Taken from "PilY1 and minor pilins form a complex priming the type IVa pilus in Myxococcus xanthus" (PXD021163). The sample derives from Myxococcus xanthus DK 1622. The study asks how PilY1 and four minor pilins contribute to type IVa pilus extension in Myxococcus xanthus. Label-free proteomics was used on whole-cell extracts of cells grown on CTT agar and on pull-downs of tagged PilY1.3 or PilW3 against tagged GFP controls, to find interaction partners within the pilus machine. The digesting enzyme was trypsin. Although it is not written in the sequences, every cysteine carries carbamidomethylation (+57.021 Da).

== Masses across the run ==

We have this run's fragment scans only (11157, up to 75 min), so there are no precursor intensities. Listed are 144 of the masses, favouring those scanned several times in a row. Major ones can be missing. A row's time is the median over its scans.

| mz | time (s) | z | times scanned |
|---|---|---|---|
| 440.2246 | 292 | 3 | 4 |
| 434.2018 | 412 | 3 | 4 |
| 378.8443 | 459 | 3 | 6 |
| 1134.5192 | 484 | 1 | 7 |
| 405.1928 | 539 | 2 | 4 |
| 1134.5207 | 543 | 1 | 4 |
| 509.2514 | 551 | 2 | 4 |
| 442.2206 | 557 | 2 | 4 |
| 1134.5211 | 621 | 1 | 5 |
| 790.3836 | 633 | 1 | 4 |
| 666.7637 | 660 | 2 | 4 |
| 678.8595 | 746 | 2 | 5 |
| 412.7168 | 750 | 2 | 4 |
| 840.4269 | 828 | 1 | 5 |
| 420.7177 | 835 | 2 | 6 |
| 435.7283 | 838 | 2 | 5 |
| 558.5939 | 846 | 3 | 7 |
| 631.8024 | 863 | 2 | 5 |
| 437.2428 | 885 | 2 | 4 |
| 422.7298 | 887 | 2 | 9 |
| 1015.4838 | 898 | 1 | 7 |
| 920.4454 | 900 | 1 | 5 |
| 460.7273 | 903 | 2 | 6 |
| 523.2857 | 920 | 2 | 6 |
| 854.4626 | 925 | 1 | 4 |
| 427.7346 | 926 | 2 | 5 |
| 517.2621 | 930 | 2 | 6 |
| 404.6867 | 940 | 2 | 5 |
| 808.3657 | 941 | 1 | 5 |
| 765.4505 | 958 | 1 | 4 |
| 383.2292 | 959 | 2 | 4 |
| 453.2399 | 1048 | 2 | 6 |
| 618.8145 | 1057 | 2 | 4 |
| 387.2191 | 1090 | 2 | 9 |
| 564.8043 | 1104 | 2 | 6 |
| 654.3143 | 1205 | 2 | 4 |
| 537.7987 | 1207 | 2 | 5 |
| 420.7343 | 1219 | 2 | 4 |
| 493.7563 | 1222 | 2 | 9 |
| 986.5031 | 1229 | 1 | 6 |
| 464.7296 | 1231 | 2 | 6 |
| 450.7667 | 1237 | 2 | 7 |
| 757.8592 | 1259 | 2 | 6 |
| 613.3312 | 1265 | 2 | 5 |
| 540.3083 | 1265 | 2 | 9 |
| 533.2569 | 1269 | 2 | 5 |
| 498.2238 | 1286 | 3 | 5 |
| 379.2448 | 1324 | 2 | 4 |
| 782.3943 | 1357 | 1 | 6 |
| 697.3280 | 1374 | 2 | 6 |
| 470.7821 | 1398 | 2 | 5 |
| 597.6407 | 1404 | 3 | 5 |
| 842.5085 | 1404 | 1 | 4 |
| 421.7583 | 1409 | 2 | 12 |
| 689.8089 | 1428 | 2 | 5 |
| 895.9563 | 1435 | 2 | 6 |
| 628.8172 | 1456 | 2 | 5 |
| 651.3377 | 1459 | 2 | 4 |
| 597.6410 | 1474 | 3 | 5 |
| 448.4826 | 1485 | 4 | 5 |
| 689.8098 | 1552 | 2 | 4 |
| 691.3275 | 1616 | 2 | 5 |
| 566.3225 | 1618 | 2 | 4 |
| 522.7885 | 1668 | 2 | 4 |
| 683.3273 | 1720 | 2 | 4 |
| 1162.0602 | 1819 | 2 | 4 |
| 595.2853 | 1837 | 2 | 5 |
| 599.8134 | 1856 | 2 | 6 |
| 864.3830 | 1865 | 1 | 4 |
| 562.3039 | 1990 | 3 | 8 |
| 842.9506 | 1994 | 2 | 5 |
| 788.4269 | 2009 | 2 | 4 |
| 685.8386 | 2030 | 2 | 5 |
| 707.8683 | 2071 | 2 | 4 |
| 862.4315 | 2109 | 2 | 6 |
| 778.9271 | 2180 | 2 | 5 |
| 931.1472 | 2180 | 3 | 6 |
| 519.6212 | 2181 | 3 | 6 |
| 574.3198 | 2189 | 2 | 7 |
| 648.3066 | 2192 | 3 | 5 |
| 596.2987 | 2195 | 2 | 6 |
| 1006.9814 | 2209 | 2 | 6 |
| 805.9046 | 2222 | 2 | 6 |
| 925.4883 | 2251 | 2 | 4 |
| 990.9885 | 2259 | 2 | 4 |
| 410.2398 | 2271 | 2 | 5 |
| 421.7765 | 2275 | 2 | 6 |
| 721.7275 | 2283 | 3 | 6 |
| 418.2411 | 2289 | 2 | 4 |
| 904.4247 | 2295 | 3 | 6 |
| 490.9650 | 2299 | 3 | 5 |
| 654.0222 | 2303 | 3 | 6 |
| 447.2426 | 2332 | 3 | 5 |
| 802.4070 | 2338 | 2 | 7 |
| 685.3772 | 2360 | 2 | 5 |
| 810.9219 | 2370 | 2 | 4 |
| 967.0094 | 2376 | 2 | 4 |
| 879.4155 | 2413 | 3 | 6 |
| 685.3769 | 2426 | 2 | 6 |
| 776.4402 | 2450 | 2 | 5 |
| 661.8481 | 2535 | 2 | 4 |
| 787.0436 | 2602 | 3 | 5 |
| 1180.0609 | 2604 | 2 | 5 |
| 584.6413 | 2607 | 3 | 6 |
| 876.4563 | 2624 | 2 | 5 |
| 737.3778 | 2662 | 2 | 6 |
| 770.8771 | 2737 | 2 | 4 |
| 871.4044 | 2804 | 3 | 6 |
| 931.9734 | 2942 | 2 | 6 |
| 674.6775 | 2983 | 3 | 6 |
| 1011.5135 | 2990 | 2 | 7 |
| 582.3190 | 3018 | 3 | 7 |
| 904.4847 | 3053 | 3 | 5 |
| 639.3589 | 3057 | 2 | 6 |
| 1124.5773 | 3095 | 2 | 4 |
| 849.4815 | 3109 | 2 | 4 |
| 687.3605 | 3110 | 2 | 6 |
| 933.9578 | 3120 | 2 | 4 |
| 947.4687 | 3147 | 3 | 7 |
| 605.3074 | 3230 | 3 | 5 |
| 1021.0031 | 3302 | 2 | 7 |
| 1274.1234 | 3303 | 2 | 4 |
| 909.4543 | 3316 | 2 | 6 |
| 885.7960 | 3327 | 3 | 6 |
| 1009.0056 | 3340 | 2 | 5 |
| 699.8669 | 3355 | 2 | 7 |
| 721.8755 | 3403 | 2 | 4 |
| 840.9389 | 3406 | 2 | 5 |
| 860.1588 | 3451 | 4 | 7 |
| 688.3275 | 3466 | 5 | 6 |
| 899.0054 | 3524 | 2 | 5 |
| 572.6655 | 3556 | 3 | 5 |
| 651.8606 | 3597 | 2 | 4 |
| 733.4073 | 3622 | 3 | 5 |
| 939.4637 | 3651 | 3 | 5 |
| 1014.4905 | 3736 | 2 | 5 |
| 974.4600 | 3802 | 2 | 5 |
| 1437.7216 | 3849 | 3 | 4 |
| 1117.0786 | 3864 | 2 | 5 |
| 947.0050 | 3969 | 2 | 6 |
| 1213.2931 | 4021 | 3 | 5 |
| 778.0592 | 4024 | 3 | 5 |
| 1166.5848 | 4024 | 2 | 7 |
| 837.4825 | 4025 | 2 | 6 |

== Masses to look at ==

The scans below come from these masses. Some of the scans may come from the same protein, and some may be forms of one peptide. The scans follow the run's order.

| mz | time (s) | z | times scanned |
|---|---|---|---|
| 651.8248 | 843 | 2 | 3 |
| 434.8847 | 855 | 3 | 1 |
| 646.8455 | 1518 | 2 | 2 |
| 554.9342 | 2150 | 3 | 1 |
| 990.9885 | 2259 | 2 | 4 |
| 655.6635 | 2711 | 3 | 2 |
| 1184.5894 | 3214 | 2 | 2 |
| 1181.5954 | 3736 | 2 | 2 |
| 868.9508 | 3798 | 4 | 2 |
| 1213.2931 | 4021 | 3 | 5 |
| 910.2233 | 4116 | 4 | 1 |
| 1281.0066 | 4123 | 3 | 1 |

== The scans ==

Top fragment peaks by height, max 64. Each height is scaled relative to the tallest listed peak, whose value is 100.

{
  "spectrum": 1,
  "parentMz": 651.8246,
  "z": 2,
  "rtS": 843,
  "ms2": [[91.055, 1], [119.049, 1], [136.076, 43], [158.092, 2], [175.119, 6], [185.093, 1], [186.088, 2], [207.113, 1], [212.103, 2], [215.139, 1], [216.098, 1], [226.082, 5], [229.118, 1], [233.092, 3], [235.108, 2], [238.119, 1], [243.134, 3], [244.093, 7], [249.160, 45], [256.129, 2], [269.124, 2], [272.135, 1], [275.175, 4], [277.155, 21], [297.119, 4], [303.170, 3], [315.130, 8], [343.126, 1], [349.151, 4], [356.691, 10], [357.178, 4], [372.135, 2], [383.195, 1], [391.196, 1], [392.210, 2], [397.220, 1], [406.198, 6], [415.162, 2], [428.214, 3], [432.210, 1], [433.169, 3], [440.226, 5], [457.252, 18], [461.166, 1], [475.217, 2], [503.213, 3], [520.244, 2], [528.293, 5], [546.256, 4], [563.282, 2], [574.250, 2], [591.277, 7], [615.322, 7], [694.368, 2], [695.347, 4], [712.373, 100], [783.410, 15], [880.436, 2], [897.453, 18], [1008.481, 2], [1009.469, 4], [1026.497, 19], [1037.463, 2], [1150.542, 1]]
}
What each peak is: y1 +R (175.12) | y4 +PAN (457.25) | y5 +A (528.29) | y6 +S (615.32) | y7 +P (712.37) | y7++ (356.69) | y8 +A (783.41) | y8++ (392.21) | y9 +N (897.45) | y10 +E (1026.50) | b2 +YL (277.16) | b3 +E (406.20) | b4 +N (520.24) | b5 +A (591.28) | y1-NH3 (158.09) | y2-NH3 (272.14) | y4-NH3 (440.23) | y7-H2O (694.37) | y7-NH3 (695.35) | y9-NH3 (880.44) | y10-H2O (1008.48) | y10-NH3 (1009.47) | b4-NH3 (503.21) | b5-NH3 (574.25) | a2 (249.16) | a5 (563.28) | internal PS (185.09) | internal NA (186.09) | internal LE-CO (215.14) | internal EN-CO (216.10) | internal EN-H2O (226.08) | internal APS-H2O (238.12) | internal LE (243.13) | internal EN (244.09) | internal APS (256.13) | internal ENA-H2O (297.12) | internal ENA (315.13) | internal LEN (357.18) | internal LENA (428.21) | immonium Y (136.08)
Interpretation: YLENAPSAPANR (99%)
Protein: Lipoprotein (MXAN_7039, Q1CWS1)

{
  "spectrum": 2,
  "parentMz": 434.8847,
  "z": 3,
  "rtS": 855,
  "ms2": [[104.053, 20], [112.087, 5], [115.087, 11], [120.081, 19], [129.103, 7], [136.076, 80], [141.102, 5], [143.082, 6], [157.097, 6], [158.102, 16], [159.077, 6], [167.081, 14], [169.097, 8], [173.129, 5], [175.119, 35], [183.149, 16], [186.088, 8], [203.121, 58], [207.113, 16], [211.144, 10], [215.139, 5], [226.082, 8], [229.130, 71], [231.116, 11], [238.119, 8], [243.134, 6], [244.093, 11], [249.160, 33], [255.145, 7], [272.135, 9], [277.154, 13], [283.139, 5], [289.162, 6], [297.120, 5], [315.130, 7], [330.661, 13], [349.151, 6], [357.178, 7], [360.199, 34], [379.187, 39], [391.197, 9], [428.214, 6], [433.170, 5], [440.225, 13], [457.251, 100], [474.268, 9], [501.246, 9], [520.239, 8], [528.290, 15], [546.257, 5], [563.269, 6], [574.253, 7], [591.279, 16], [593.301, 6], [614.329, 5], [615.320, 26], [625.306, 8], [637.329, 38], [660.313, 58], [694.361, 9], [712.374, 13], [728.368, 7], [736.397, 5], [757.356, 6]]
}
The same neutral mass as scan 1, in a different charge state and at about the same time. Recurring here: scan 1's b2, b4, b5, y1, y4, y5, y6 and y7.
What each peak is: y1 +R (175.12) | y2 +N (289.16) | y3 +A (360.20) | y4 +P (457.25) | y4++ (229.13) | y5 +A (528.29) | y6 +S (615.32) | y7 +P (712.37) | b2 +YL (277.15) | b4 +EN (520.24) | b5 +A (591.28) | y2-NH3 (272.14) | y4-NH3 (440.23) | y7-H2O (694.36) | b5-NH3 (574.25) | b7-H2O (757.36) | a2 (249.16) | internal AP-CO (141.10) | internal SA (159.08) | internal AP (169.10) | internal NA (186.09) | internal LE-CO (215.14) | internal EN-H2O (226.08) | internal LE (243.13) | internal EN (244.09) | internal NAP (283.14) | internal ENA-H2O (297.12) | internal ENA (315.13) | internal LEN (357.18) | internal LENA (428.21) | immonium R-NH3 (112.09) | immonium Y (136.08)
Interpretation: YLENAPSAPANR (99%)
Protein: Lipoprotein (MXAN_7039, Q1CWS1)

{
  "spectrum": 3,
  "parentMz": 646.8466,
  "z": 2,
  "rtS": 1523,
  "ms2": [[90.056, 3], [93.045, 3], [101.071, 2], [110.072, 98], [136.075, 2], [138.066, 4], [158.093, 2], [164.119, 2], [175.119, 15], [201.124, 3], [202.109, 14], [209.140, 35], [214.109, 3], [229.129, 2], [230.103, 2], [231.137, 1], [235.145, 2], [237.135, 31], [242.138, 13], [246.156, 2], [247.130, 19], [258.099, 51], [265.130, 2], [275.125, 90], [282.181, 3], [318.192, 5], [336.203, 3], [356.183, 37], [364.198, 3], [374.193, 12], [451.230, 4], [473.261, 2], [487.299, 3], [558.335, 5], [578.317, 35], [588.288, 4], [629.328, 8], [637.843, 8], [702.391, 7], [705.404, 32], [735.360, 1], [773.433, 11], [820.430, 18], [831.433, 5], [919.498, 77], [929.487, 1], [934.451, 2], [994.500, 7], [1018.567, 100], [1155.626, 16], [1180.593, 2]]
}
What each peak is: y1 +R (175.12) | y2 +A (246.16) | y4 +QL (487.30) | y5 +A (558.34) | y6 +F (705.40) | y7 +D (820.43) | y8 +V (919.50) | y9 +V (1018.57) | y10 +H (1155.63) | y10++ (578.32) | b2 +HH (275.13) | b3 +V (374.19) | b4 +V (473.26) | b5 +D (588.29) | b6 +F (735.36) | b8 +AQ (934.45) | y1-NH3 (158.09) | y2-NH3 (229.13) | b3-H2O (356.18) | a2 (247.13) | p-H2O++ (637.84) | internal HV-CO (209.14) | internal HV (237.14) | internal HVV (336.20) | internal HVVD (451.23) | immonium Q (101.07) | immonium H (110.07)
Interpretation: HHVVDFAQLAR (99%)
Protein: Lipoprotein (MXAN_7039, Q1CWS1)

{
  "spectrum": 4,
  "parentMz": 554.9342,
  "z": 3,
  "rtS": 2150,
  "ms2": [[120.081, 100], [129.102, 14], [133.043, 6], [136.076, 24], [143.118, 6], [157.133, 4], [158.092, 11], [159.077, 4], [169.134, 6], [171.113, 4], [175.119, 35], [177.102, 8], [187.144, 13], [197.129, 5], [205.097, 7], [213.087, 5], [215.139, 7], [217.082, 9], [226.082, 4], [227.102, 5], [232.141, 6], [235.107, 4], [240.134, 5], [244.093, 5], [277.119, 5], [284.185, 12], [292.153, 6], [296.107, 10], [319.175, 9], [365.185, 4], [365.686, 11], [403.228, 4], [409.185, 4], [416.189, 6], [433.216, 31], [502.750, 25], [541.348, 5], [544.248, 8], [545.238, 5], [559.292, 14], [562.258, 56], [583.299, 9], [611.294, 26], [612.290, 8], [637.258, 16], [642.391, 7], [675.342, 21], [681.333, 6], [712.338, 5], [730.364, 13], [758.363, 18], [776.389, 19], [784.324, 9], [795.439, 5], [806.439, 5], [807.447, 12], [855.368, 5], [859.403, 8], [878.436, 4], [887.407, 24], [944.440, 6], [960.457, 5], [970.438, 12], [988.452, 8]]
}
What each peak is: y1 +R (175.12) | y2 +G (232.14) | y3 +S (319.18) | y4 +N (433.22) | y5 +E (562.26) | y6 +L (675.34) | y7 +T (776.39) | b5 (611.29) | b6 +F (758.36) | b7 +E (887.41) | b8 +T (988.45) | y1-NH3 (158.09) | y4-NH3 (416.19) | y5-H2O (544.25) | y5-NH3 (545.24) | b8-H2O (970.44) | a5 (583.30) | a6 (730.36) | a8 (960.46) | internal GF-CO (177.10) | internal TL-CO (187.14) | internal TL-H2O (197.13) | internal GF (205.10) | internal TL (215.14) | internal EN-H2O (226.08) | internal EN (244.09) | internal FE (277.12) | immonium F (120.08) | immonium Y (136.08)
Interpretation: YRSGFFETLENSGR (99%)
Protein: Lipoprotein (MXAN_7039, Q1CWS1)

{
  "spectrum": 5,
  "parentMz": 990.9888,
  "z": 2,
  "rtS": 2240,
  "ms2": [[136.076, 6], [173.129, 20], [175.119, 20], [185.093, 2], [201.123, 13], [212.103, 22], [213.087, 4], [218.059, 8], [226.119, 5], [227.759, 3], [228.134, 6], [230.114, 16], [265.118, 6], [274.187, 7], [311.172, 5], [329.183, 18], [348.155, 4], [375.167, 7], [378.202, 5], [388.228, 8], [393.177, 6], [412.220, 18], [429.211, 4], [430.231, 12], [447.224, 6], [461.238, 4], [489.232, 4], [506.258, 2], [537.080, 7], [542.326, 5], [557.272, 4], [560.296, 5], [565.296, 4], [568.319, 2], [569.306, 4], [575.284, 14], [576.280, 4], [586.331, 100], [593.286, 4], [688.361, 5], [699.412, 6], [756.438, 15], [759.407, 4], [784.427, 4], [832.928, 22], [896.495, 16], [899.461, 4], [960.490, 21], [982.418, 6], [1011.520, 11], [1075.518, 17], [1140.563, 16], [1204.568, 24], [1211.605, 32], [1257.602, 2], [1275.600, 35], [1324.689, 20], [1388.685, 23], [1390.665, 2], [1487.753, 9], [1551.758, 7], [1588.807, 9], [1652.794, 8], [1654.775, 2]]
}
What each peak is: y1 +R (175.12) | y2 +V (274.19) | y3 +N (388.23) | y5 +PT (586.33) | y6 +L (699.41) | y7 +G (756.44) | y9 +GM[Oxidation] (960.49) | y10 +D (1075.52) | y11 +E (1204.57) | y12 +A (1275.60) | y13 +L (1388.69) | y14 +Y (1551.76) | y15 +T (1652.79) | b2 +TV (201.12) | b3 +Q (329.18) | b4 +T (430.23) | b5 +Y (593.29) | y5-H2O (568.32) | y5-NH3 (569.31) | y9-CH4SO (896.50) | y10-CH4SO (1011.52) | y11-CH4SO (1140.56) | y12-CH4SO (1211.61) | y12-H2O (1257.60) | y13-CH4SO (1324.69) | y14-CH4SO (1487.75) | y15-CH4SO (1588.81) | b3-H2O (311.17) | b4-H2O (412.22) | b5-H2O (575.28) | b6-H2O (688.36) | b7-H2O (759.41) | a2 (173.13) | a5 (565.30) | internal QT-H2O (212.10) | internal VQ (228.13) | internal QT (230.11) | internal TY (265.12) | internal GM[Oxidation]GL (375.17) | internal TYL (378.20) | internal QTY (393.18) | internal QTYL (506.26) | immonium Y (136.08)
Interpretation: TVQTYLAEDGM[Oxidation]GLPTNVR (99%)
Protein: Lipoprotein (MXAN_7039, Q1CWS1)

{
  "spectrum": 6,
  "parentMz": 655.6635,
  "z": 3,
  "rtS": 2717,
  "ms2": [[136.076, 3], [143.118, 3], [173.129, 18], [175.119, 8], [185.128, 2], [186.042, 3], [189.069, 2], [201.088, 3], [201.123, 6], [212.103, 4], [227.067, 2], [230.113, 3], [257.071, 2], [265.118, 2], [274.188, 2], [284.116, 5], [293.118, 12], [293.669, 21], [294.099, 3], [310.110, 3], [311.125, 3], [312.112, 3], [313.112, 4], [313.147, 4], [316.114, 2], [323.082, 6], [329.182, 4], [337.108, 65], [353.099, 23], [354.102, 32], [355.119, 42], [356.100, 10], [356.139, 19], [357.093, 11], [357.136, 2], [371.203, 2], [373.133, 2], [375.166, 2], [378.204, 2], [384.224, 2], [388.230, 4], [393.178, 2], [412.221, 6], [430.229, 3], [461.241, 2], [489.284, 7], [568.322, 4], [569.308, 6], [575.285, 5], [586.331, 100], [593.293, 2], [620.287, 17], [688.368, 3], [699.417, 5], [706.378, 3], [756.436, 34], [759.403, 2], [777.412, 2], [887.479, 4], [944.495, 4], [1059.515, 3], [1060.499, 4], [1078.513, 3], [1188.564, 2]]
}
Compared with scan 5, this peptide measures about 15.99 Da lighter. The peaks in common include that scan's b4, b5, y1, y2, y3, y5, y6 and y7. Shifted by that mass: that scan's y9 to 944.50, y10 to 1059.52, y11 to 1188.56.
What each peak is: y1 +R (175.12) | y2 +V (274.19) | y3 +N (388.23) | y5 +PT (586.33) | y5++ (293.67) | y6 +L (699.42) | y7 +G (756.44) | y8 +M (887.48) | y9 +G (944.50) | y10 +D (1059.52) | y11 +E (1188.56) | b2 +TV (201.12) | b3 +Q (329.18) | b4 +T (430.23) | b5 +Y (593.29) | b6 +L (706.38) | b7 +A (777.41) | b10 +EDG (1078.51) | y3-NH3 (371.20) | y5-H2O (568.32) | y5-NH3 (569.31) | b4-H2O (412.22) | b5-H2O (575.29) | b6-H2O (688.37) | b7-H2O (759.40) | b10-H2O (1060.50) | a2 (173.13) | internal LA (185.13) | internal GM (189.07) | internal AE (201.09) | internal QT-H2O (212.10) | internal QT (230.11) | internal TY (265.12) | internal AED (316.11) | internal AEDG (373.13) | internal QTY-H2O (375.17) | internal TYL (378.20) | internal QTY (393.18) | immonium Y (136.08)
Interpretation: TVQTYLAEDGMGLPTNVR (99%)
Protein: Lipoprotein (MXAN_7039, Q1CWS1)

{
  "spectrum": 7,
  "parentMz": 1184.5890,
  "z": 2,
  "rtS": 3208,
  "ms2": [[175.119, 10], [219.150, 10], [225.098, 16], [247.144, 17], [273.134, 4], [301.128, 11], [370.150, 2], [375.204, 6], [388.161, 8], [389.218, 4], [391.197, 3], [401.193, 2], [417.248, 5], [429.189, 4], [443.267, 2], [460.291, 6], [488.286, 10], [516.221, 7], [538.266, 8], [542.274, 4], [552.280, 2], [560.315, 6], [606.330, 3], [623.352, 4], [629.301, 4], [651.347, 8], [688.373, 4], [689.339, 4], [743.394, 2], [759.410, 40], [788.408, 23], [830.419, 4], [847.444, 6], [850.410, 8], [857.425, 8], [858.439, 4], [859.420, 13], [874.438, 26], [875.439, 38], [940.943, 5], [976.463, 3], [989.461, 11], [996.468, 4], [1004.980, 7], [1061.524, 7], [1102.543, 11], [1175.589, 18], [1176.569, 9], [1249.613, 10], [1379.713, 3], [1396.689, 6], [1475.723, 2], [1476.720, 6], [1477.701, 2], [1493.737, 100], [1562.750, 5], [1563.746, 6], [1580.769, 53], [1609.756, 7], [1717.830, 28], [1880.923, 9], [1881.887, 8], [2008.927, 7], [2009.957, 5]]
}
What each peak is: y1 +R (175.12) | y5 (560.32) | y6 +Q (688.37) | y7 +A (759.41) | y8 +D (874.44) | y9 +D (989.46) | y10 +L (1102.54) | y11 +F (1249.61) | y12 +F (1396.69) | y13 +P (1493.74) | y14 +S (1580.77) | y15 +H (1717.83) | y15++ (859.42) | y16++ +Y (940.94) | y17++ +A (976.46) | y18 +G (2008.93) | y18++ (1004.98) | y19++ +I (1061.52) | b2 +VF (247.14) | b4 +IG (417.25) | b5 +A (488.29) | b6 +Y (651.35) | b7 +H (788.41) | b8 +S (875.44) | b12 (1379.71) | b14 +DD (1609.76) | y13-H2O (1475.72) | y14-H2O (1562.75) | y14-NH3 (1563.75) | y15-H2O++ (850.41) | y18-NH3++ (996.47) | b8-H2O (857.43) | b13-H2O (1476.72) | a2 (219.15) | a5 (460.29) | a6 (623.35) | a8 (847.44) | p-H2O++ (1175.59) | internal HS (225.10) | internal YH-CO (273.13) | internal YH (301.13) | internal YHS-H2O (370.15) | internal YHS (388.16) | internal FIGA (389.22) | internal GAYH (429.19)
Interpretation: VFIGAYHSPFFLDDAQGTLNR (99%)
Protein: Lipoprotein (MXAN_7039, Q1CWS1)

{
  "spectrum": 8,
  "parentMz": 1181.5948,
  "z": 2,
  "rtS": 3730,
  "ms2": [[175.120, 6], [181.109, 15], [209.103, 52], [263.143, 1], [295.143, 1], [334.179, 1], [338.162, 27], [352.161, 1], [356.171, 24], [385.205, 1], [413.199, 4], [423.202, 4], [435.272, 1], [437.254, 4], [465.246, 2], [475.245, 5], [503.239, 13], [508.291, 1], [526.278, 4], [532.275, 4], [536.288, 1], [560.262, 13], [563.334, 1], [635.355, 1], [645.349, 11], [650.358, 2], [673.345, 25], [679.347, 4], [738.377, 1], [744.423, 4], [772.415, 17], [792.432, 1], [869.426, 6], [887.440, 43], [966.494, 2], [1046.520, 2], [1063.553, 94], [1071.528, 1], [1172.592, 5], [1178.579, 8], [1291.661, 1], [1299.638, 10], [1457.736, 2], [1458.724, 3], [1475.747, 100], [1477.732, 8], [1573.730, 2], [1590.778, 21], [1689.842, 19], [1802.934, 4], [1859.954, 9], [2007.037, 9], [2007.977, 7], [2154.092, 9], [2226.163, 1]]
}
What each peak is: y1 +R (175.12) | y3 +FL (435.27) | y4 +Q (563.33) | y5 +S (650.36) | y7 +AA (792.43) | y9 +SS (966.49) | y10 +P (1063.55) | y11 +D (1178.58) | y12 +L (1291.66) | y14 +PS (1475.75) | y14++ (738.38) | y15 +D (1590.78) | y16 +V (1689.84) | y17 +I (1802.93) | y18 +G (1859.95) | y19 +F (2007.04) | y20 +F (2154.09) | b2 +HA (209.10) | b3 +F (356.17) | b4 +F (503.24) | b5 +G (560.26) | b6 +I (673.35) | b7 +V (772.42) | b8 +D (887.44) | b10 +PS (1071.53) | b12 +LD (1299.64) | y10-NH3 (1046.52) | y14-H2O (1457.74) | y14-NH3 (1458.72) | b3-H2O (338.16) | b8-H2O (869.43) | a2 (181.11) | a4 (475.25) | a6 (645.35) | a7 (744.42) | p-H2O++ (1172.59) | internal FF (295.14) | internal GIVD (385.21) | internal AFFG (423.20) | internal FFGI (465.25)
Interpretation: HAFFGIVDPSLDPSSAASQFLR (99%)
Protein: Lipoprotein (MXAN_7039, Q1CWS1)

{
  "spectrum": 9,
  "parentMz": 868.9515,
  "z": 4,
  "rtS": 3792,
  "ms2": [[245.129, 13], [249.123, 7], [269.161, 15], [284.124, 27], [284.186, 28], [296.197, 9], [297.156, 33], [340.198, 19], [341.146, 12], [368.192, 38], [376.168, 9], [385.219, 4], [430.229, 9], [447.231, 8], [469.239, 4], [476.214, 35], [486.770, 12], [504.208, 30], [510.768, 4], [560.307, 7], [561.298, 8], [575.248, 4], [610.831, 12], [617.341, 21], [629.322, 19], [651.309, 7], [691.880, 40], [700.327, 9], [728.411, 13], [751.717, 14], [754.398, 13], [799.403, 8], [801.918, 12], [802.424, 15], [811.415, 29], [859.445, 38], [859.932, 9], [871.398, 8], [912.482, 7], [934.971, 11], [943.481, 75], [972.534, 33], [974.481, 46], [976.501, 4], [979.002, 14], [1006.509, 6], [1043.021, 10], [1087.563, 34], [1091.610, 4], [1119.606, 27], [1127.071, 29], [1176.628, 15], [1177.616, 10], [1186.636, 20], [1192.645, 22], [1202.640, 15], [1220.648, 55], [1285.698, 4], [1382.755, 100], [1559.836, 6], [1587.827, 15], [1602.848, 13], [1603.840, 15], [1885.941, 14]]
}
What each peak is: y4 (447.23) | y5 +L (560.31) | y6 +G (617.34) | y7 +H (754.40) | y8 +G (811.42) | y9 +Y (974.48) | y10 +I (1087.56) | y11 +V (1186.64) | y12 +V (1285.70) | y13 +P (1382.76) | y13++ (691.88) | y15 +GY (1602.85) | y15++ (801.92) | y18 +PAD (1885.94) | y18++ (943.48) | y18+++ (629.32) | y19++ +A (979.00) | y21++ +GA (1043.02) | y23++ +PA (1127.07) | y23+++ (751.72) | b3 +IDR (385.22) | b6 +VPF (728.41) | b7 +M (859.45) | b7++ (430.23) | b8 +L (972.53) | b8++ (486.77) | b9 +F (1119.61) | b10 +T (1220.65) | b10++ (610.83) | b15 (1587.83) | y18-NH3++ (934.97) | b3-NH3 (368.19) | b10-H2O (1202.64) | a9 (1091.61) | a15 (1559.84) | internal PF (245.13) | internal FT (249.12) | internal PAD (284.12) | internal PVV (296.20) | internal PAGA (297.16) | internal PADG (341.15) | internal PFM (376.17) | internal PADGY (504.21) | y15++ isotope (802.42) | y15 isotope (1603.84)
Interpretation: IDRVPFMLFTPAGAAPADGYPVVIYGHGLTGNR (99%)
Protein: Lipoprotein (MXAN_7039, Q1CWS1)

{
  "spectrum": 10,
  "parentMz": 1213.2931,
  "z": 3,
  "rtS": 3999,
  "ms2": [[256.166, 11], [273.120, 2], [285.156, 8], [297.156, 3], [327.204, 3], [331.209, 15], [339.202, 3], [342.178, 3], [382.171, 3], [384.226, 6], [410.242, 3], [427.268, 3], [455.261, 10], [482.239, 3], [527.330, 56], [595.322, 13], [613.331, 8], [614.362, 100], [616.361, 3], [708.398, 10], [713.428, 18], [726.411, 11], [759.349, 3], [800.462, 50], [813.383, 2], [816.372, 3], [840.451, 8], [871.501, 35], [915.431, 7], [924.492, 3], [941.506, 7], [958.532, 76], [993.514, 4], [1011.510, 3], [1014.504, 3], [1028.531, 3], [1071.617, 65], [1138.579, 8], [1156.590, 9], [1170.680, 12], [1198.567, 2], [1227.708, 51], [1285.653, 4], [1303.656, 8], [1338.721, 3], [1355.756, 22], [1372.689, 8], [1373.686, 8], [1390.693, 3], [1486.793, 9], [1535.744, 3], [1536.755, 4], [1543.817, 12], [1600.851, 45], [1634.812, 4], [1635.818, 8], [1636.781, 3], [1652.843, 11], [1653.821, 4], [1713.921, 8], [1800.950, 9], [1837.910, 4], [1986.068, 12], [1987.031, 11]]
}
What each peak is: y3 +VGR (331.21) | y5 +PV (527.33) | y6 +S (614.36) | y7 +V (713.43) | y8 +S (800.46) | y9 +A (871.50) | y10 +S (958.53) | y11 +L (1071.62) | y12 +V (1170.68) | y13 +G (1227.71) | y14 +Q (1355.76) | y15 +M (1486.79) | y16 +G (1543.82) | y17 +G (1600.85) | y18 +L (1713.92) | y19 +S (1800.95) | y21 +GQ (1986.07) | y21++ (993.51) | b3 +LAA (256.17) | b4 +A (327.20) | b5 +G (384.23) | b6 +A (455.26) | b8 +GT (613.33) | b9 +L (726.41) | b10 +N (840.45) | b11 +T (941.51) | b12 +S (1028.53) | b13 +Q (1156.59) | b14 +F (1303.66) | b15 +S (1390.69) | b17 +YV (1652.84) | b19 +GQ (1837.91) | y14-NH3 (1338.72) | b8-H2O (595.32) | b9-H2O (708.40) | b11-NH3 (924.49) | b12-NH3 (1011.51) | b13-H2O (1138.58) | b14-H2O (1285.65) | b15-H2O (1372.69) | b15-NH3 (1373.69) | b16-H2O (1535.74) | b16-NH3 (1536.76) | b17-H2O (1634.81) | b17-NH3 (1635.82) | a6 (427.27) | internal GQS (273.12) | internal VGQ (285.16)
Interpretation: LAAAGAGTLNTSQFSYVGQSLGGMQGVLSASVSPVVGR (99%)
Protein: Lipoprotein (MXAN_7039, Q1CWS1)

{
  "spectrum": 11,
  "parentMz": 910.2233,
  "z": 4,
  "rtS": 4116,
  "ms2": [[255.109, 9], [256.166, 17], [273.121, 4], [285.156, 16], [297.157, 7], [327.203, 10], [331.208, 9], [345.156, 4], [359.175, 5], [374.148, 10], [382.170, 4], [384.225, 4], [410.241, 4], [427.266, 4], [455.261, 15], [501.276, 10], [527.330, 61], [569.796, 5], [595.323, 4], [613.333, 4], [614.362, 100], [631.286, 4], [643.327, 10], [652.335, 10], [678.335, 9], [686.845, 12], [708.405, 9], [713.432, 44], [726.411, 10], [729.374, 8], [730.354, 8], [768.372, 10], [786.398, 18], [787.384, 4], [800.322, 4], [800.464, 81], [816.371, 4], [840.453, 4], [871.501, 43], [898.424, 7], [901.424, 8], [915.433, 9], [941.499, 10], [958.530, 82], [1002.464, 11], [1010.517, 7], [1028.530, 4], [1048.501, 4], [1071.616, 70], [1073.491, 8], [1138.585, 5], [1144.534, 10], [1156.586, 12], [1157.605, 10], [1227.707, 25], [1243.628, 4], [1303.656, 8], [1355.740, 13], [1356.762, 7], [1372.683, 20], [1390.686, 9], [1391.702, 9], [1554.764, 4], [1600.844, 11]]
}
Same neutral mass as scan 10, in a different charge state, but 2 min later. Shared peaks include scan 10's y6, y7, y8, y9, y10, y11, y13 and y17.
What each peak is: y3 +VGR (331.21) | y5 +PV (527.33) | y6 +S (614.36) | y7 +V (713.43) | y8 +S (800.46) | y9 +A (871.50) | y10 +S (958.53) | y11 +L (1071.62) | y13 +GV (1227.71) | y17 (1600.84) | b3 +LAA (256.17) | b4 +A (327.20) | b5 +G (384.23) | b6 +A (455.26) | b8 +GT (613.33) | b9 +L (726.41) | b10 +N (840.45) | b11 +T (941.50) | b12 +S (1028.53) | b13 +Q (1156.59) | b14 +F (1303.66) | b15 +S (1390.69) | b8-H2O (595.32) | b9-H2O (708.41) | b12-H2O (1010.52) | b13-H2O (1138.59) | b15-H2O (1372.68) | a6 (427.27) | internal GQS-H2O (255.11) | internal GQS (273.12) | internal VGQ (285.16) | internal LGGM (359.18) | internal GGMQ (374.15) | b15 isotope (1391.70)
Interpretation: LAAAGAGTLNTSQFSYVGQSLGGMQGVLSASVSPVVGR (99%)
Protein: Lipoprotein (MXAN_7039, Q1CWS1)

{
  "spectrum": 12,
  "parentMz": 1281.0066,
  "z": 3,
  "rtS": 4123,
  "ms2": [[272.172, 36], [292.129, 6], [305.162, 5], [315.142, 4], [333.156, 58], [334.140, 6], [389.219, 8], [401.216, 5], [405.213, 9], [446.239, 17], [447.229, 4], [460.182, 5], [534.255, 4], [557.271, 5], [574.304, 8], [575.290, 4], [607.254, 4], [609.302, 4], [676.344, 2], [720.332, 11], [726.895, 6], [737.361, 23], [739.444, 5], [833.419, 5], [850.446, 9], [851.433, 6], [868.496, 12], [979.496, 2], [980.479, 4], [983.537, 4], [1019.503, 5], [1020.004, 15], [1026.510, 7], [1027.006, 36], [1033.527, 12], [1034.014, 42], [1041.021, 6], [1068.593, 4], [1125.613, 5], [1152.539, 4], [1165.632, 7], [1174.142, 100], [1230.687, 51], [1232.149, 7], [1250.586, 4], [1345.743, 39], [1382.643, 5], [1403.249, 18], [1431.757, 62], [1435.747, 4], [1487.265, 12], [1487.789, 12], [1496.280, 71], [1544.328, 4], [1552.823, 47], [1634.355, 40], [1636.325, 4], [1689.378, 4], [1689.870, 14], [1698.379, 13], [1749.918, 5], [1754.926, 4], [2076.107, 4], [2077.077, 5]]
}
What each peak is: y2 +PR (272.17) | y3 +E (401.22) | y14++ (726.90) | y17++ +GLI (868.50) | y19++ +TE (983.54) | y21++ +AV (1068.59) | y22++ +N (1125.61) | y23++ +P (1174.14) | y24++ +I (1230.69) | y26++ +MV (1345.74) | y27++ +D (1403.25) | y28++ +G (1431.76) | y29++ +E (1496.28) | y30++ +I (1552.82) | y31++ +Y (1634.36) | y32++ +Q (1698.38) | y33++ +I (1754.93) | b3 +NAF (333.16) | b4 +I (446.24) | b5 +Q (574.30) | b6 +Y (737.36) | b7 +I (850.45) | b8 +E (979.50) | y23-NH3++ (1165.63) | y29-H2O++ (1487.27) | y30-NH3++ (1544.33) | y32-H2O++ (1689.38) | y32-NH3++ (1689.87) | b3-H2O (315.14) | b5-NH3 (557.27) | b6-NH3 (720.33) | b7-NH3 (833.42) | a3 (305.16) | internal QY (292.13) | internal FIQ (389.22) | internal IQY (405.21) | internal QYIE (534.26)
Interpretation: NAFIQYIEGDMVIPNAVTEGLISAANRPLVGVSEPR (90%)
Protein: Lipoprotein (MXAN_7039, Q1CWS1)

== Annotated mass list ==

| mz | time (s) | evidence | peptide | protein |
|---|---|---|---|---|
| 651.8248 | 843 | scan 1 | YLENAPSAPANR | Lipoprotein (Q1CWS1) |
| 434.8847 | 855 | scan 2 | YLENAPSAPANR | Lipoprotein (Q1CWS1) |
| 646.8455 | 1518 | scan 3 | HHVVDFAQLAR | Lipoprotein (Q1CWS1) |
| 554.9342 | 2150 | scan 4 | YRSGFFETLENSGR | Lipoprotein (Q1CWS1) |
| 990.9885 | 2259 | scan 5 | TVQTYLAEDGM[Oxidation]GLPTNVR | Lipoprotein (Q1CWS1) |
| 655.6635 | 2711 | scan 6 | TVQTYLAEDGMGLPTNVR | Lipoprotein (Q1CWS1) |
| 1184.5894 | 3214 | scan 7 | VFIGAYHSPFFLDDAQGTLNR | Lipoprotein (Q1CWS1) |
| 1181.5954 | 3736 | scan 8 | HAFFGIVDPSLDPSSAASQFLR | Lipoprotein (Q1CWS1) |
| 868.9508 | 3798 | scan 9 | IDRVPFMLFTPAGAAPADGYPVVIYGHGLTGNR | Lipoprotein (Q1CWS1) |
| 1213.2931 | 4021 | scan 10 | LAAAGAGTLNTSQFSYVGQSLGGMQGVLSASVSPVVGR | Lipoprotein (Q1CWS1) |
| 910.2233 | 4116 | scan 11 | LAAAGAGTLNTSQFSYVGQSLGGMQGVLSASVSPVVGR | Lipoprotein (Q1CWS1) |
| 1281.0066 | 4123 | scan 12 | NAFIQYIEGDMVIPNAVTEGLISAANRPLVGVSEPR | Lipoprotein (Q1CWS1) |

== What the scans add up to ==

- Scans 1, 2, 3, 4, 5, 6, 7, 8, 9, 10, 11 and 12: 9 peptides of Lipoprotein (MXAN_7039, Q1CWS1). These scans cover residues 566-586, 591-623, 780-790, 801-838, 863-876 and 905-992 of its 1015 residues.